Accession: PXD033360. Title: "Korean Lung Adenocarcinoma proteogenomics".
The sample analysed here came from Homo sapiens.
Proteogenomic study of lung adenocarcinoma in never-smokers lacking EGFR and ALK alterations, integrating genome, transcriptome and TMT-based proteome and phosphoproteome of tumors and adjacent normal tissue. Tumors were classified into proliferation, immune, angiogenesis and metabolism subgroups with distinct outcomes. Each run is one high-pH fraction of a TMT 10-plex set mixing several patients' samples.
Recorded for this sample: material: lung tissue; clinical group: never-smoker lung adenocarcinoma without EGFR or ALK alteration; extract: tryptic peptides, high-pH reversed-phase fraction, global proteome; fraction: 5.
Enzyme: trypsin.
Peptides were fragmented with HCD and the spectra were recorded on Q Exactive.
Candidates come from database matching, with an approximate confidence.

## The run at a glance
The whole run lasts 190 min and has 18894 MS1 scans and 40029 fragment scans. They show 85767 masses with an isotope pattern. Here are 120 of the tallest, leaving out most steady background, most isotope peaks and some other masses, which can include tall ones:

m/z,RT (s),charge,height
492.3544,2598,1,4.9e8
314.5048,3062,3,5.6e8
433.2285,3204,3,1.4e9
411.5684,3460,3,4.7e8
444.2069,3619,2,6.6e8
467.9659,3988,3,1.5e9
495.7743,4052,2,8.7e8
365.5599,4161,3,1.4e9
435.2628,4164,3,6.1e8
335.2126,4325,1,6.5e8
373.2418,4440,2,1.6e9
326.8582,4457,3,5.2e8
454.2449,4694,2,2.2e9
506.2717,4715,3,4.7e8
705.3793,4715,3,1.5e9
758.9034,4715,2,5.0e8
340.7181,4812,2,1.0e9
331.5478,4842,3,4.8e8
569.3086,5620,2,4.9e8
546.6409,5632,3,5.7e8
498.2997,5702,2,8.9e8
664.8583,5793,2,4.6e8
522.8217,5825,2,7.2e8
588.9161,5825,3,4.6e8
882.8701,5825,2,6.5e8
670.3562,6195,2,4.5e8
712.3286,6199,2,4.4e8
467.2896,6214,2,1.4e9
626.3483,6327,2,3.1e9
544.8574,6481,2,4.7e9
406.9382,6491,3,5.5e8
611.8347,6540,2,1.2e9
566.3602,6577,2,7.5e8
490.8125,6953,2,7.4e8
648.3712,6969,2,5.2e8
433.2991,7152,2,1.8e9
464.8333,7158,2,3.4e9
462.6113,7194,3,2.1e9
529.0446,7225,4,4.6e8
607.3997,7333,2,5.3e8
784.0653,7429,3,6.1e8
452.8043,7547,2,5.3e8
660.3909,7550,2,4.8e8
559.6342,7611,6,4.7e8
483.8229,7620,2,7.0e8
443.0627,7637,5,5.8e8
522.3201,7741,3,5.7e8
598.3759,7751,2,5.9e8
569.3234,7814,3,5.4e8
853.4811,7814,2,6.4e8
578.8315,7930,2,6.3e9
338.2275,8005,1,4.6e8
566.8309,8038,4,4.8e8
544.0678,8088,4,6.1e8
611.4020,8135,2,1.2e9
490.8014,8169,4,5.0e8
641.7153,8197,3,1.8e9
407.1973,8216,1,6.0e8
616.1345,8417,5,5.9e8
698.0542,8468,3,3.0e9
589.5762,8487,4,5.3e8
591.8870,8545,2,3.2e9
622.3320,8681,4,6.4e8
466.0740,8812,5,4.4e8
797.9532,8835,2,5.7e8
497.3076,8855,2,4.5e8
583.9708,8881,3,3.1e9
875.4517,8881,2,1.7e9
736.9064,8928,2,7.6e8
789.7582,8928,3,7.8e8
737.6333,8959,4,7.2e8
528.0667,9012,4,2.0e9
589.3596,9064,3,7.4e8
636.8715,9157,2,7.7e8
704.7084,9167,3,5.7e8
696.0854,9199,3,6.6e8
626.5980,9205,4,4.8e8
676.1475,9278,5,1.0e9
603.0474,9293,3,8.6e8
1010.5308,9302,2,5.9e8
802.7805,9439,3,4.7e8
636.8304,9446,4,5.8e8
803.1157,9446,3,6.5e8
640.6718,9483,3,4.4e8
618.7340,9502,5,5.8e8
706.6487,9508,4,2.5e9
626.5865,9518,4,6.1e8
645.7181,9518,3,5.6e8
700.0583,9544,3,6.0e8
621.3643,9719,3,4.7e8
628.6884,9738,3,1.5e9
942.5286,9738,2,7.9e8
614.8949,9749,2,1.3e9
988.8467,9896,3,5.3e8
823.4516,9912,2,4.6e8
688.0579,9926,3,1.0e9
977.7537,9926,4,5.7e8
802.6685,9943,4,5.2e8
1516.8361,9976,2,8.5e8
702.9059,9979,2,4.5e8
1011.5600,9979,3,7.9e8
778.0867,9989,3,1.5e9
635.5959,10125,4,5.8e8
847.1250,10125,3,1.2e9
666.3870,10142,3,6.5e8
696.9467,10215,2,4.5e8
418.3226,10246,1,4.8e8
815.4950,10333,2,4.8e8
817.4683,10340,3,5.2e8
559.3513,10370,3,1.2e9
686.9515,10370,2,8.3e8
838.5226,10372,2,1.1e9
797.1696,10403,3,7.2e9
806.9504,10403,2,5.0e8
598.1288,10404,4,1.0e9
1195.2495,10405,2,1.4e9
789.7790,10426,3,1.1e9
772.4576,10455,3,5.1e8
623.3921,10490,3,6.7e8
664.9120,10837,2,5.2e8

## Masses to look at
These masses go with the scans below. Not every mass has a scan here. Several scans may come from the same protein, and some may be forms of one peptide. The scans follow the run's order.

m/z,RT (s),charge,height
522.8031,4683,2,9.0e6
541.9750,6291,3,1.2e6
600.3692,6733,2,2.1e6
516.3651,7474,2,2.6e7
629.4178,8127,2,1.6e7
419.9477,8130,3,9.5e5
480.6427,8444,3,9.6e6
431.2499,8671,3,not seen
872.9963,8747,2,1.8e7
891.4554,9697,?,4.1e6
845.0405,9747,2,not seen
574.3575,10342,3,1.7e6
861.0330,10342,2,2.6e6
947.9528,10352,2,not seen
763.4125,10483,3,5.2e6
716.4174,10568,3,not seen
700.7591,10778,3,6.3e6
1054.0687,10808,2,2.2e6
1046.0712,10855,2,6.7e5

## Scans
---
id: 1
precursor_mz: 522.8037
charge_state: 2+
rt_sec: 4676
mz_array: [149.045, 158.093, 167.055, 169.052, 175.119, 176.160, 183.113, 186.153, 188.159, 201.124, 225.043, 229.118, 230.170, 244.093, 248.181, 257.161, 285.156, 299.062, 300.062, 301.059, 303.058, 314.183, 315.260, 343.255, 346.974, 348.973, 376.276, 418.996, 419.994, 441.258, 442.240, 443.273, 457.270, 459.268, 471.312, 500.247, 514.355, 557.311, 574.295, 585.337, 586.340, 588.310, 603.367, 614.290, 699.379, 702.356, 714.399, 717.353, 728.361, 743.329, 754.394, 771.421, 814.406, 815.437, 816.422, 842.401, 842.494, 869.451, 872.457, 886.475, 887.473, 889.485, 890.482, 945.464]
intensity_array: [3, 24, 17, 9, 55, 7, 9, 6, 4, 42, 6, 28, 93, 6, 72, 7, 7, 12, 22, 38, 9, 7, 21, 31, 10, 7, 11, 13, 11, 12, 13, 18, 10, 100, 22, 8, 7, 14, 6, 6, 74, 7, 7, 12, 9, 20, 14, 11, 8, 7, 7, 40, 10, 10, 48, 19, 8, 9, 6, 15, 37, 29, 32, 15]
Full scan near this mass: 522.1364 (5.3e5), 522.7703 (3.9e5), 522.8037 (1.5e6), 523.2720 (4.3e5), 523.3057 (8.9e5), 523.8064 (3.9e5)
Candidates: {"(+229.16)-IQDQGVR": "99%"}
From: Zinc finger protein ZPR1 (ZPR1, O75312)
Peak assignments:
  459.268 y4
  230.170 cleaved tag
  586.340 b3
  175.119 y1
  771.421 b5
  343.255 b1
  158.093 y1-NH3
  471.312 b2
  315.260 a1
  702.356 y6
  714.399 b4
  442.240 y4-NH3
  441.258 y4-H2O
  754.394 b5-NH3
  314.183 y3-NH3
  285.156 int(QGV)
  257.161 y2-NH3
  574.295 y5

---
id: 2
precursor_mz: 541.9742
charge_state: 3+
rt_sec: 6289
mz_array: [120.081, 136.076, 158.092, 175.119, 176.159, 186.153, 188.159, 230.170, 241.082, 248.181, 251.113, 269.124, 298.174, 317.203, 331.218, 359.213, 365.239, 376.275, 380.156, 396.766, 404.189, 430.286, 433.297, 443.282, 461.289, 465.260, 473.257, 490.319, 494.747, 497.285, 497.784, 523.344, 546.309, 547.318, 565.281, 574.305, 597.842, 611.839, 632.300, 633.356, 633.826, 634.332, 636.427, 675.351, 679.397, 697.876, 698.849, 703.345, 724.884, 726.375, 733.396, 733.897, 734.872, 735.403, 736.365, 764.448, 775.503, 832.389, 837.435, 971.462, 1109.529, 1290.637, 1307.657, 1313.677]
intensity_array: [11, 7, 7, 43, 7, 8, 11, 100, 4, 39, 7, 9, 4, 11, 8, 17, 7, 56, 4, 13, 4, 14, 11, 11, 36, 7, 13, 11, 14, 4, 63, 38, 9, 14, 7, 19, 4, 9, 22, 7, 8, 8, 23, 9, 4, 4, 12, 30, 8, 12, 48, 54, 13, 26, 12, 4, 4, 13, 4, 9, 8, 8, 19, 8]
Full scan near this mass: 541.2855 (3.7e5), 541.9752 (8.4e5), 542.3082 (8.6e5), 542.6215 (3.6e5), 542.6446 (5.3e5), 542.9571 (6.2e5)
Candidates: {"(+229.16)-ENTEERLFK(+229.16)": "99%"}
From: Serpin B6 (SERPINB6, P35237)
Peak assignments:
  230.170 cleaved tag
  376.275 y1
  523.344 y2
  461.289 y5^2
  703.345 b4
  636.427 y3
  574.305 b3
  359.213 b1
  494.747 b6^2
  473.257 b2
  832.389 b5
  396.766 y4^2
  120.081 immonium F
  971.462 b6-NH3
  675.351 a4
  546.309 a3
  331.218 a1
  633.356 y8^2
  775.503 y4-NH3

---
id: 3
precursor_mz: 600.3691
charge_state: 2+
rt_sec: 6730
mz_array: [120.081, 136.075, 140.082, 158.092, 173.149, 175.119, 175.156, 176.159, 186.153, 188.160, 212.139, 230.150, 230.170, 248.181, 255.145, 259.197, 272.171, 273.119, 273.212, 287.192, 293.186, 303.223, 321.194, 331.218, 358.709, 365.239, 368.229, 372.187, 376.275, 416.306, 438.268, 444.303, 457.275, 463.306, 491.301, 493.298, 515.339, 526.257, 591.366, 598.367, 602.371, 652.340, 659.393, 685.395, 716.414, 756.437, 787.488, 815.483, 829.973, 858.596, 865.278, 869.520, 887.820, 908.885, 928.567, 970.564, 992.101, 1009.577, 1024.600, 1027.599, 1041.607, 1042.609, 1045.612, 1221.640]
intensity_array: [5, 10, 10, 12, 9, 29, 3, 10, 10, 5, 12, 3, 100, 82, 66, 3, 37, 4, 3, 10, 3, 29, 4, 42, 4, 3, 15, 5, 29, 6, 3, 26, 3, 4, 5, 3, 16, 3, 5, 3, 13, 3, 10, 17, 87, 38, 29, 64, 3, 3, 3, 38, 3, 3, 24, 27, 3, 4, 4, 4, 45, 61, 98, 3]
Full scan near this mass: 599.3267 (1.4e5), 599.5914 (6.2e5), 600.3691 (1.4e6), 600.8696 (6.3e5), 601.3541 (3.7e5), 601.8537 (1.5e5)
Candidates: {"(+229.16)-TIASGGVLPR": "99%"}
From: Core histone macro-H2A.2 (MACROH2A2, Q9P0M6)
Peak assignments:
  230.170 cleaved tag
  716.414 b6
  255.145 y2-NH3
  815.483 b7
  331.218 b1
  756.437 y8
  869.520 y9
  272.171 y2
  787.488 a7
  303.223 a1
  175.119 y1
  444.303 b2
  928.567 b8
  685.395 y7
  515.339 b3
  368.229 y3-NH3
  602.371 b4
  158.092 y1-NH3
  659.393 b5
  416.306 a2
  591.366 prec-H2O^2
  273.119 int(ASGG)
  598.367 y6

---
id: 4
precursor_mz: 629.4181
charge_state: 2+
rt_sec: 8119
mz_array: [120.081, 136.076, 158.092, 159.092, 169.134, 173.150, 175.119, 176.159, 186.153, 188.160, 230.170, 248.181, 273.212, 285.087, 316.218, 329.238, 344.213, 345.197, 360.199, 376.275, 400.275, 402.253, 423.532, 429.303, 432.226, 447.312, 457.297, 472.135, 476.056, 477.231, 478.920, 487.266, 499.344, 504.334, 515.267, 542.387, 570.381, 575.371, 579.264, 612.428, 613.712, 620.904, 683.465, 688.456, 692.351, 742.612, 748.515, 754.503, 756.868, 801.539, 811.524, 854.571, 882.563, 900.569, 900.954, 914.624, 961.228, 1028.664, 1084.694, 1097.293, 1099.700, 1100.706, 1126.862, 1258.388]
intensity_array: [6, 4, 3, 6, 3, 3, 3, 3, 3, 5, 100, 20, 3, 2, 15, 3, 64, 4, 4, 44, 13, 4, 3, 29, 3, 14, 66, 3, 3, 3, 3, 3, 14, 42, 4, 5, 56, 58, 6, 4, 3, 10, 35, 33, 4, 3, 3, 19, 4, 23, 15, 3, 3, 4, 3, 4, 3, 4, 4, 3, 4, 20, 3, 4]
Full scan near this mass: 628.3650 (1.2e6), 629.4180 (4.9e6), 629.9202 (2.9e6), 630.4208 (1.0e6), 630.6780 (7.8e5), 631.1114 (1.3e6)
Candidates: {"(+229.16)-NLLLAGAK(+229.16)": "99%"}
From: Rabankyrin-5 (ANKFY1, Q9P2R3)
Peak assignments:
  230.170 cleaved tag
  457.297 b2
  344.213 b1
  575.371 y4
  570.381 b3
  376.275 y1
  504.334 y3
  683.465 b4
  688.456 y5
  429.303 a2
  801.539 y6
  754.503 b5
  316.218 a1
  811.524 b6
  447.312 y2
  620.904 prec-NH3^2
  542.387 a3
  914.624 y7
  882.563 b7
  854.571 a7

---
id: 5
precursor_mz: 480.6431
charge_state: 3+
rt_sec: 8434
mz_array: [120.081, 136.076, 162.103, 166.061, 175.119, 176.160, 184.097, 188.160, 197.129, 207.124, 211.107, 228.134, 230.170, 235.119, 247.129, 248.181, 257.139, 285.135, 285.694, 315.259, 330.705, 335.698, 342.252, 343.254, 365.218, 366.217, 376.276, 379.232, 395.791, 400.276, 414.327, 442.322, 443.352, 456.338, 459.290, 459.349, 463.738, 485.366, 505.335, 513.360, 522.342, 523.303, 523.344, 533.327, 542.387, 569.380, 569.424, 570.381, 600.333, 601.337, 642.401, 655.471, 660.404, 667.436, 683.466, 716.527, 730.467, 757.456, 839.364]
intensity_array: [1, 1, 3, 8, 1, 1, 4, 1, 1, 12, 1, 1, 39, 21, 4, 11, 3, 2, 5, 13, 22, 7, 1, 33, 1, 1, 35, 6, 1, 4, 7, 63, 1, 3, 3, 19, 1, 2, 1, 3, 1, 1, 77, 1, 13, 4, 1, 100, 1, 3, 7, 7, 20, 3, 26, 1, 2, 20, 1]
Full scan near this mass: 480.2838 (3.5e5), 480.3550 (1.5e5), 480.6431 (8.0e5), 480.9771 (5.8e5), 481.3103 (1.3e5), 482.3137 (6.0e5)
Candidates: {"(+229.16)-LVQIPHFK(+229.16)": "99%"}
From: Zinc finger protein ZPR1 (ZPR1, O75312)
Peak assignments:
  570.381 b3
  523.344 y2
  442.322 b2
  230.170 cleaved tag
  376.276 y1
  343.254 b1
  683.466 b4
  330.705 y3^2
  235.119 int(PH)
  660.404 y3
  757.456 y4
  542.387 a3
  315.259 a1
  207.124 int(PH-CO)
  655.471 a4
  414.327 a2
  379.232 y4^2
  257.139 int(HF-CO)
  459.290 b6^2
  285.135 int(HF)
  120.081 immonium F
  228.134 int(VQ)
  505.335 y2-H2O

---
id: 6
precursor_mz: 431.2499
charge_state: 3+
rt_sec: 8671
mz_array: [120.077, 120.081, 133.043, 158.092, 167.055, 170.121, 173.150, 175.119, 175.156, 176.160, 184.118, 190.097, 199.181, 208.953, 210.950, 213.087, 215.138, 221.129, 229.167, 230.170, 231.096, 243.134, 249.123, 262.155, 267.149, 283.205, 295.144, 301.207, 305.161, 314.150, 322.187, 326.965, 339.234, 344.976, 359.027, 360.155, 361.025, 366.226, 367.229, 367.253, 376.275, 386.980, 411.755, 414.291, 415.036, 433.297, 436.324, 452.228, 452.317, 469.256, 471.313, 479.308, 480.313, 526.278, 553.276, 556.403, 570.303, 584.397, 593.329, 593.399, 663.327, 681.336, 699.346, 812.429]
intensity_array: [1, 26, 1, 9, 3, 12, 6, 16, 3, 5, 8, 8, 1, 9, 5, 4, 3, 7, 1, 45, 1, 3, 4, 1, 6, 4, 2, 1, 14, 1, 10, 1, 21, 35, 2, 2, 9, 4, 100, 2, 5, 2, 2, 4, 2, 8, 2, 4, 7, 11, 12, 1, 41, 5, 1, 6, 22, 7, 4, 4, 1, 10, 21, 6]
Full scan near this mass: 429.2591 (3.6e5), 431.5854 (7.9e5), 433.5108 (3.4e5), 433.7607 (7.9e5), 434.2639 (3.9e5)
Candidates: {"(+229.16)-HLLETFFR": "99%"}
From: Dual oxidase 1 (DUOX1, Q9NRD9)
Peak assignments:
  367.229 b1
  230.170 cleaved tag
  480.313 b2
  120.081 immonium F
  570.303 y4
  339.234 a1
  699.346 y5
  175.119 y1
  305.161 y2-NH3
  469.256 y3
  681.336 y5-H2O
  322.187 y2
  158.092 y1-NH3
  184.118 b1^2
  452.317 a2
  221.129 int(TF-CO)
  267.149 int(FF-CO)
  812.429 y6
  213.087 int(ET-H2O)
  249.123 int(TF)
  593.399 b3
  452.228 y3-NH3
  243.134 int(LE)
  215.138 int(LE-CO)
  295.144 int(FF)
  553.276 y4-NH3
  231.096 int(ET)

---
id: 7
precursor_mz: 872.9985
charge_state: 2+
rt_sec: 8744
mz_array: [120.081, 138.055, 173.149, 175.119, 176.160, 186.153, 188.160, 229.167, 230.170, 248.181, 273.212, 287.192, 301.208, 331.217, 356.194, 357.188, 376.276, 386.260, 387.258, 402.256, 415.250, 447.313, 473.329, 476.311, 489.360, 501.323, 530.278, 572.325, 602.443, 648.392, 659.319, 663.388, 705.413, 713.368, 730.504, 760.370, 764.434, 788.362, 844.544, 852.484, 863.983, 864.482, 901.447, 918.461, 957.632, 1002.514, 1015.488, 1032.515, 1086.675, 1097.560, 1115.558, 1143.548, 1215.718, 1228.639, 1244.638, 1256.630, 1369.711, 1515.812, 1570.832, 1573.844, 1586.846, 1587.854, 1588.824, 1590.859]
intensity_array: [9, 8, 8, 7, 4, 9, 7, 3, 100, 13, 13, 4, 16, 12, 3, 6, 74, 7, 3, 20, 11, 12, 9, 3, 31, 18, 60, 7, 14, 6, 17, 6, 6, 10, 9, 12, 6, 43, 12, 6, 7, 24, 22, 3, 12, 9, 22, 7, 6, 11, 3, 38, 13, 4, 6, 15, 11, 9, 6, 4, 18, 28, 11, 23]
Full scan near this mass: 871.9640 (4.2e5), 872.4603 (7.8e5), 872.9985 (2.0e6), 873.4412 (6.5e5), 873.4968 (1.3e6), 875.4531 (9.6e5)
Candidates: {"(+229.16)-ANDEELNQLLK(+229.16)": "99%"}
From: Core histone macro-H2A.2 (MACROH2A2, Q9P0M6) (or a close relative)
Peak assignments:
  230.170 cleaved tag
  376.276 y1
  530.278 b3
  788.362 b5
  1143.548 b8
  489.360 y2
  864.482 prec-NH3^2
  901.447 b6
  1015.488 b7
  659.319 b4
  301.208 b1
  1256.630 b9
  602.443 y3
  273.212 a1
  1215.718 y8
  760.370 a5
  957.632 y6
  844.544 y5
  415.250 b2
  1369.711 b10
  730.504 y4
  863.983 prec-H2O^2
  1086.675 y7
  1228.639 a9
  1115.558 a8
  387.258 a2
  356.194 int(LNQ)

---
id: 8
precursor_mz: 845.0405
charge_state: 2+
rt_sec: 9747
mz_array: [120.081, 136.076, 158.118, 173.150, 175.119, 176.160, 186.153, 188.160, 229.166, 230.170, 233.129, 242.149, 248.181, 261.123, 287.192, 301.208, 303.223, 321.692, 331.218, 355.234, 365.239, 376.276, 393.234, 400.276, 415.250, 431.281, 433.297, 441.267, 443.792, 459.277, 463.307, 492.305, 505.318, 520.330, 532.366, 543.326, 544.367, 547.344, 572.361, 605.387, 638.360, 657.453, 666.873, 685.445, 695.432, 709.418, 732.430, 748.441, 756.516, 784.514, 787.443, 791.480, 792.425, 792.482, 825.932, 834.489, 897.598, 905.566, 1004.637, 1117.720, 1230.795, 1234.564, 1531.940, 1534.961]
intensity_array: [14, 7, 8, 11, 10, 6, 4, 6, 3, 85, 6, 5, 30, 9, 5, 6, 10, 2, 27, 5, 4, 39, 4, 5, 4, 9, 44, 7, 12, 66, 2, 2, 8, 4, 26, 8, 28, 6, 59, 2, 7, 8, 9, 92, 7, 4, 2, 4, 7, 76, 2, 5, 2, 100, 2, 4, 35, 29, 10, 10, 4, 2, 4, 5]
Candidates: {"(+229.16)-TQILVLPYVGK(+229.16)": "99%"}
From: Serpin B6 (SERPINB6, P35237)
Peak assignments:
  792.482 y5
  685.445 b4
  230.170 cleaved tag
  784.514 b5
  459.277 b2
  572.361 b3
  433.297 y2
  376.276 y1
  897.598 b6
  905.566 y6
  544.367 a3
  331.218 b1
  532.366 y3
  1004.637 y7
  1117.720 y8
  303.223 a1
  431.281 a2
  261.123 int(PY)
  657.453 a4
  695.432 y4
  441.267 b2-H2O
  756.516 a5
  136.076 immonium Y
  233.129 int(PY-CO)
  355.234 int(QIL)
  242.149 int(QI)
  1230.795 y9

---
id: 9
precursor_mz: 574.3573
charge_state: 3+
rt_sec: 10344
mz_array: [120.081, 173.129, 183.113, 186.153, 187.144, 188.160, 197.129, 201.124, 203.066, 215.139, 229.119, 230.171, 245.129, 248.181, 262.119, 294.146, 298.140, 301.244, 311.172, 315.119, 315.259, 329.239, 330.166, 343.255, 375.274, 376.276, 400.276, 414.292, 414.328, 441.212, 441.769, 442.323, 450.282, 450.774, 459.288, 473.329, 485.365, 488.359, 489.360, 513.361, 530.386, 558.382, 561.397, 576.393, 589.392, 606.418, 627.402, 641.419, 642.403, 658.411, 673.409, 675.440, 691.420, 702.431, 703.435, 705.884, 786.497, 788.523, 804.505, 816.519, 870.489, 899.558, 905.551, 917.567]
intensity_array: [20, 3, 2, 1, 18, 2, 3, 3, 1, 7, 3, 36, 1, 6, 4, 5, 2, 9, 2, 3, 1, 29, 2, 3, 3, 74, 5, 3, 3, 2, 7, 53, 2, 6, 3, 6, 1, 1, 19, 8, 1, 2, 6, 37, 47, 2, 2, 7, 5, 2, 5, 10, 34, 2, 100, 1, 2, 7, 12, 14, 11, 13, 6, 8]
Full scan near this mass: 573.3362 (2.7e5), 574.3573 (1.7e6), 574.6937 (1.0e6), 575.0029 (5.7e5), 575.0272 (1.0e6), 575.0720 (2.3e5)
Candidates: {"(+229.16)-VLFNITLDSIK(+229.16)": "99%"}
From: Chaperone Ric-8A (RIC8A, Q9NPQ8)
Peak assignments:
  703.435 b4
  376.276 y1
  442.323 b2
  589.392 b3
  576.393 y3
  230.171 cleaved tag
  691.420 y4
  329.239 b1
  120.081 immonium F
  489.360 y2
  187.144 int(IT-CO)
  816.519 b5
  899.558 b6-H2O
  804.505 y5
  675.440 a4
  301.244 a1
  917.567 b6
  788.523 a5
  215.139 int(IT)
  561.397 a3
  905.551 y6
  673.409 y4-H2O
  262.119 int(FN)
  414.328 a2
  229.119 int(LD)
  201.124 int(SI)
  197.129 int(IT-H2O)
  173.129 int(SI-CO)
  183.113 int(SI-H2O)
  330.166 int(TLD)
  786.497 y5-H2O
  558.382 y3-H2O
  203.066 int(DS)

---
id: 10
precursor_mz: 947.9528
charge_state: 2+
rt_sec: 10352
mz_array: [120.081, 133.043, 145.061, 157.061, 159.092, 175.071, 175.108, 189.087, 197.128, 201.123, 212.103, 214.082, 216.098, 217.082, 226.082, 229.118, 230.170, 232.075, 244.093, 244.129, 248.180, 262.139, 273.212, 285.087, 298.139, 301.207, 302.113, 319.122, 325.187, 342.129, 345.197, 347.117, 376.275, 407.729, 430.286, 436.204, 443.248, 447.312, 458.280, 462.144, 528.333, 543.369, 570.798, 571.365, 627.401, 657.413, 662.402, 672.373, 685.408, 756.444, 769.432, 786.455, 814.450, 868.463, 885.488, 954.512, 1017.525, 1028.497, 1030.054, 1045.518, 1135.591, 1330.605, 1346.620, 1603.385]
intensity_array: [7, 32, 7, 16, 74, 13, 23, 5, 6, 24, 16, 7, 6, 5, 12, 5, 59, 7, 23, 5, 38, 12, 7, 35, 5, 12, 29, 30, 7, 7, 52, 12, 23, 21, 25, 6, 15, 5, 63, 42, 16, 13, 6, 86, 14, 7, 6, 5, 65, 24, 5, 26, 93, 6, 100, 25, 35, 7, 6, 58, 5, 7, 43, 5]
Candidates: {"(+229.16)-DLINEAC(+57.02)WDISSSGV": "99%"}
From: Proliferating cell nuclear antigen (PCNA, P12004)
Peak assignments:
  885.488 b6
  814.450 b5
  571.365 b3
  159.092 immonium W
  685.408 b4
  458.280 b2
  230.170 cleaved tag
  1045.518 b7
  345.197 b1
  1346.620 b9
  462.144 int(C(+57.02)WD)
  1017.525 a7
  133.043 immonium C(cam)
  319.122 int(SSSG)
  302.113 int(WD)
  786.455 a5
  430.286 a2
  201.123 int(IS)
  175.108 y2
  244.093 int(NE)
  157.061 int(SS-H2O)
  543.369 a3
  175.071 int(SS)
  347.117 int(C(+57.02)W)
  262.139 y3
  226.082 int(NE-H2O)
  145.061 int(SG)
  232.075 int(AC(+57.02))
  1028.497 b7-NH3
  657.413 a4
  868.463 b6-NH3
  436.204 y5
  216.098 int(NE-CO)
  229.118 int(DI)
  244.129 y3-H2O

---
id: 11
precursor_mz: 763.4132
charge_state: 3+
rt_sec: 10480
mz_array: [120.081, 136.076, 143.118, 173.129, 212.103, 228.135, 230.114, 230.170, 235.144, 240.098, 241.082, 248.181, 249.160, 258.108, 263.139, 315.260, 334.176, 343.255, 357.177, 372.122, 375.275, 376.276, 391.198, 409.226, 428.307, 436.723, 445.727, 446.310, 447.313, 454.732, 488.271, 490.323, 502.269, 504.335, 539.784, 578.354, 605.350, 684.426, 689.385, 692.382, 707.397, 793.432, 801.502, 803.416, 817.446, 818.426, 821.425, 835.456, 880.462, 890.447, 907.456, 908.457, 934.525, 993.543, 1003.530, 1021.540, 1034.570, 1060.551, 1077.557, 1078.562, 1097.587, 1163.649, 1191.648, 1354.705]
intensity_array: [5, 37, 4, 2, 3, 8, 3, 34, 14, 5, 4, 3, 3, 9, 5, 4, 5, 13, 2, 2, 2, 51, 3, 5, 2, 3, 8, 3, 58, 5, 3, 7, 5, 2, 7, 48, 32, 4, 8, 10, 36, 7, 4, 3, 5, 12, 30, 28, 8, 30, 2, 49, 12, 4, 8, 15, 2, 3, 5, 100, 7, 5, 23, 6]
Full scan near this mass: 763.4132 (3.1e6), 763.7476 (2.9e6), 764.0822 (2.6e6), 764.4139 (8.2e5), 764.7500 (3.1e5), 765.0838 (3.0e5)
Candidates: {"(+229.16)-LFDSESIGIYVQEMAK(+229.16)": "99%"}
From: Core histone macro-H2A.2 (MACROH2A2, Q9P0M6) (or a close relative)
Peak assignments:
  1078.562 b8
  447.313 y2
  376.276 y1
  908.457 b6
  578.354 y3
  136.076 immonium Y
  707.397 y4
  230.170 cleaved tag
  605.350 b3
  821.425 b5
  890.447 b6-H2O
  835.456 y5
  1191.648 b9
  1021.540 b7
  235.144 int(YV-CO)
  343.255 b1
  818.426 y5-NH3
  934.525 y6
  692.382 b4
  258.108 int(QE)
  1003.530 b7-H2O
  689.385 y4-H2O
  880.462 a6
  228.135 int(VQ)
  793.432 a5
  490.323 b2
  1097.587 y7
  1354.705 b10
  409.226 y5-H2O^2
  334.176 int(GIY)
  817.446 y5-H2O
  120.081 immonium F
  263.139 int(YV)
  1163.649 a9
  240.098 int(QE-H2O)
  993.543 a7
  315.260 a1
  1060.551 b8-H2O
  230.114 int(QE-CO)
  803.416 b5-H2O
  391.198 int(YVQ)
  357.177 int(VQE)

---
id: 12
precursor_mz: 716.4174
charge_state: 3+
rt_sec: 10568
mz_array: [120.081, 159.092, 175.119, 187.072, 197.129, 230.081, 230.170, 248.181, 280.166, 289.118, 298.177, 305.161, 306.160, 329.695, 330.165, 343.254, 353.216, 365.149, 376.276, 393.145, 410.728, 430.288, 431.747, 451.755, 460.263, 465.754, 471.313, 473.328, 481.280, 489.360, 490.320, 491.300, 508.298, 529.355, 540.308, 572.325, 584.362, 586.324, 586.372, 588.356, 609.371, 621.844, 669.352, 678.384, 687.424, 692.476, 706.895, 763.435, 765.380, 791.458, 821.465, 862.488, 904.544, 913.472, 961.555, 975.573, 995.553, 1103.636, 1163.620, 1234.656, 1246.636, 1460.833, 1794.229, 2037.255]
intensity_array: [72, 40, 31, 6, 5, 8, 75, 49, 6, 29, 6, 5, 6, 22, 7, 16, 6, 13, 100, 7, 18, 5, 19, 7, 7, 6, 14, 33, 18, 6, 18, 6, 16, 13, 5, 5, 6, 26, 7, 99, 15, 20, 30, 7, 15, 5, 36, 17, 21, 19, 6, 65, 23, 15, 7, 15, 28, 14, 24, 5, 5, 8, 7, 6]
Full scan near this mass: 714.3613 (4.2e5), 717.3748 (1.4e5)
Candidates: {"(+229.16)-GNREPFLQALGLLWFR as its M+1 isotope": "90%"}
From: Dual oxidase 1 (DUOX1, Q9NRD9) (or a close relative)
Peak assignments:
  230.170 cleaved tag
  120.081 immonium F
  159.092 immonium W
  706.895 b11^2
  175.119 y1
  669.352 b4-NH3
  586.324 b8^2
  904.544 y7
  621.844 b9^2
  791.458 y6
  763.435 b12^2
  975.573 y8
  913.472 b6-NH3
  1103.636 y9
  1460.833 y12
  678.384 b10^2
  465.754 b6^2
  540.308 b3-NH3
  305.161 y2-NH3

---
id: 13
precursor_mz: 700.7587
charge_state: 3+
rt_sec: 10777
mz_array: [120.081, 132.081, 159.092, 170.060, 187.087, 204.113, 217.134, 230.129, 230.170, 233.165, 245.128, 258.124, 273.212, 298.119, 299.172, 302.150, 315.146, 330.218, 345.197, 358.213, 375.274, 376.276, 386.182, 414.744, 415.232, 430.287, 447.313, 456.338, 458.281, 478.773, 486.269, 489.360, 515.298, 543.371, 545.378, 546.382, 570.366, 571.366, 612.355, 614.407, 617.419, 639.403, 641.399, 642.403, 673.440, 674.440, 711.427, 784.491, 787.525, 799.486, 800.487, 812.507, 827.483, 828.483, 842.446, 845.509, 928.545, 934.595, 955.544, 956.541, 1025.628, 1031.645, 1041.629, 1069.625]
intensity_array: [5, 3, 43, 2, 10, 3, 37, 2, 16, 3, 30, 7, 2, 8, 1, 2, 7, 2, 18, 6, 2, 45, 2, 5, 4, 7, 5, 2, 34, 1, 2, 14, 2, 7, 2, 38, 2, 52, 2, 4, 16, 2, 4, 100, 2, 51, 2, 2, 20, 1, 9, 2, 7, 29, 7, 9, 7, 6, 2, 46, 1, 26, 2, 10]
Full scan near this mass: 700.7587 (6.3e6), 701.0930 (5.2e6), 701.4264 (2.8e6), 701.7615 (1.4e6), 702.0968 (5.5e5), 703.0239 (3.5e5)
Candidates: {"(+229.16)-DLIAWQIPFLGAGIK(+229.16)": "99%"}
From: Dedicator of cytokinesis protein 2 (DOCK2, Q92608)
Peak assignments:
  642.403 b4
  571.366 b3
  674.440 y5
  956.541 b6
  376.276 y1
  159.092 immonium W
  546.382 y3
  217.134 int(PF-CO)
  458.281 b2
  245.128 int(PF)
  828.483 b5
  1031.645 y8
  787.525 y6
  345.197 b1
  617.419 y4
  230.170 cleaved tag
  489.360 y2
  1069.625 b7
  800.487 a5
  315.146 int(WQ)
  543.371 a3
  430.287 a2
  258.124 int(AW)
  928.545 a6
  358.213 int(IPF)
  934.595 y7
  120.081 immonium F
  614.407 a4
  415.232 int(PFLG)
  486.269 int(QIPF)
  230.129 int(AW-CO)
  386.182 int(AWQ)
  1041.629 a7
  299.172 int(LGAG)

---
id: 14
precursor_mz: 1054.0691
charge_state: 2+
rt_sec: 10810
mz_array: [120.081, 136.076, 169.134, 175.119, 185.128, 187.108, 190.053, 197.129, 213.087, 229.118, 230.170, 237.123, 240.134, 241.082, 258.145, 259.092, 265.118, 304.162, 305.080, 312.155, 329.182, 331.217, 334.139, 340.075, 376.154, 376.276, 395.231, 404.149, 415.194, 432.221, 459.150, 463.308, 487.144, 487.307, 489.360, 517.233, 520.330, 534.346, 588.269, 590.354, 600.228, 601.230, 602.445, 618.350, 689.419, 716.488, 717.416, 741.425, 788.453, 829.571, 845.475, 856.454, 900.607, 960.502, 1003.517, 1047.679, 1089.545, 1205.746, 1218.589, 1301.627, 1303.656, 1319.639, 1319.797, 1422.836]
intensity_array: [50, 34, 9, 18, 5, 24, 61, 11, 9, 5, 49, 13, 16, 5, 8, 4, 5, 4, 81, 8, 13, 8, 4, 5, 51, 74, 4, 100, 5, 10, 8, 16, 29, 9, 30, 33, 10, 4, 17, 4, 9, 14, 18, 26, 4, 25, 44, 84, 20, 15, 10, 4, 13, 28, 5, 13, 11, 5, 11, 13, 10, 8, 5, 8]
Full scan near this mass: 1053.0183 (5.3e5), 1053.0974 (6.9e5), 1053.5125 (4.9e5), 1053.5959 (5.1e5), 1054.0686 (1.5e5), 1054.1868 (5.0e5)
Candidates: {"(+42.01)-M(+15.99)DVLAEANGTFALNLLK(+229.16)": "99%"}
From: Serpin B6 (SERPINB6, P35237)
Peak assignments:
  404.149 b3
  305.080 b2
  376.276 y1
  190.053 b1
  376.154 a3
  120.081 immonium F
  230.170 cleaved tag
  517.233 b4
  489.360 y2
  716.488 y4
  602.445 y3
  588.269 b5
  829.571 y5
  900.607 y6
  1047.679 y7
  241.082 b2-CH4SO
  185.128 int(LA)
  1205.746 y9
  1319.797 y10

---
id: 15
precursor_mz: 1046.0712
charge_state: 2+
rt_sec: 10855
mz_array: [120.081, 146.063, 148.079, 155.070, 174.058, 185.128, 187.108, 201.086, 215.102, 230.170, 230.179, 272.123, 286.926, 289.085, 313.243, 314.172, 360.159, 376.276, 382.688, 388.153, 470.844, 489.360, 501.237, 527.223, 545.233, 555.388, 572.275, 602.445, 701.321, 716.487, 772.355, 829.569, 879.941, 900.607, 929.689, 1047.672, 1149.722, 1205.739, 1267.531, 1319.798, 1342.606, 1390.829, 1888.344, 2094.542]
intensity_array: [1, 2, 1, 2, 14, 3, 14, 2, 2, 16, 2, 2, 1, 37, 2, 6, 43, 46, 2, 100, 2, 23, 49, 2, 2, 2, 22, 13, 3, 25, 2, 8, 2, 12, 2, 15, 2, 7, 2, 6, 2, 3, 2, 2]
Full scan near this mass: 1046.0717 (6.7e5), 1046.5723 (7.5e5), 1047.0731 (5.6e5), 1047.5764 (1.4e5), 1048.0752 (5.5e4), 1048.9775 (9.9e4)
Against scan 14, this peptide measures about 16.00 Da lighter. The peaks in common include scan 14's y2, y3, y4, y5, y6, y7, y9 and y10. Moved by the same mass: scan 14's b1 to 174.058, b2 to 289.085, b3 to 388.153, b4 to 501.237, b5 to 572.275.
Candidates: {"(+42.01)-MDVLAEANGTFALNLLK(+229.16)": "99%"}
From: Serpin B6 (SERPINB6, P35237)
Peak assignments:
  388.153 b3
  501.237 b4
  376.276 y1
  360.159 a3
  289.085 b2
  716.487 y4
  489.360 y2
  572.275 b5
  230.170 cleaved tag
  1047.672 y7
  174.058 b1
  187.108 int(DV-CO)
  602.445 y3
  900.607 y6
  829.569 y5
  1205.739 y9
  1319.798 y10
  314.172 int(LAE)
  1390.829 y11
  701.321 b6
  185.128 int(LA)
  215.102 int(DV)
  772.355 b7
  201.086 int(AE)
  146.063 a1
  272.123 int(AEA)
  120.081 immonium F

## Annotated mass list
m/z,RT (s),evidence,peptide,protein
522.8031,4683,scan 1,(+229.16)-IQDQGVR,ZPR1
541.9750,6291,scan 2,(+229.16)-ENTEERLFK(+229.16),SERPINB6
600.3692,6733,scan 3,(+229.16)-TIASGGVLPR,MACROH2A2
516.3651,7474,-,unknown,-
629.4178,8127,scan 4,(+229.16)-NLLLAGAK(+229.16),ANKFY1
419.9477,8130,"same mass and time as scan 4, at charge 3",(+229.16)-NLLLAGAK(+229.16),ANKFY1
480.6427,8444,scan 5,(+229.16)-LVQIPHFK(+229.16),ZPR1
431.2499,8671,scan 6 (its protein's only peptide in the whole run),(+229.16)-HLLETFFR,DUOX1 (rests on one peptide)
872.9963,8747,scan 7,(+229.16)-ANDEELNQLLK(+229.16),MACROH2A2 (or a close relative)
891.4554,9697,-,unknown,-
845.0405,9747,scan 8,(+229.16)-TQILVLPYVGK(+229.16),SERPINB6
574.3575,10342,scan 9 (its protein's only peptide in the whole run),(+229.16)-VLFNITLDSIK(+229.16),RIC8A (rests on one peptide)
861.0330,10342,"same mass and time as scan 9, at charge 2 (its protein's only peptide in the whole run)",(+229.16)-VLFNITLDSIK(+229.16),RIC8A (rests on one peptide)
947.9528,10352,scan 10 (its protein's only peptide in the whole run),(+229.16)-DLINEAC(+57.02)WDISSSGV,PCNA (rests on one peptide)
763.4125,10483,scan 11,(+229.16)-LFDSESIGIYVQEMAK(+229.16),MACROH2A2 (or a close relative)
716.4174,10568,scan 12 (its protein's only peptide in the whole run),(+229.16)-GNREPFLQALGLLWFR as its M+1 isotope,DUOX1 (or a close relative) (rests on one peptide)
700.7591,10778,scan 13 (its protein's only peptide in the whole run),(+229.16)-DLIAWQIPFLGAGIK(+229.16),DOCK2 (rests on one peptide)
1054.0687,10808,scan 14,(+42.01)-M(+15.99)DVLAEANGTFALNLLK(+229.16),SERPINB6
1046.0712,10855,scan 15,(+42.01)-MDVLAEANGTFALNLLK(+229.16),SERPINB6

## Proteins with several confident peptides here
- Scans 1 and 5: 2 peptides of Zinc finger protein ZPR1 (ZPR1, O75312). These scans cover residues 96-102 and 272-279 of its 459 residues.
- Scans 2, 8, 14 and 15: 3 peptides of Serpin B6 (SERPINB6, P35237). These scans cover residues 1-17, 180-188 and 216-226 of its 376 residues.
- Scans 3, 7 and 11: 3 peptides of Core histone macro-H2A.2 (MACROH2A2, Q9P0M6). These scans cover residues 86-96, 99-108 and 353-368 of its 372 residues. 2 of the peptides could also come from a close relative.
- Scans 6 and 12: 2 peptides of Dual oxidase 1 (DUOX1, Q9NRD9). These scans cover residues 239-254 and 762-769 of its 1551 residues. 1 of the peptides could also come from a close relative.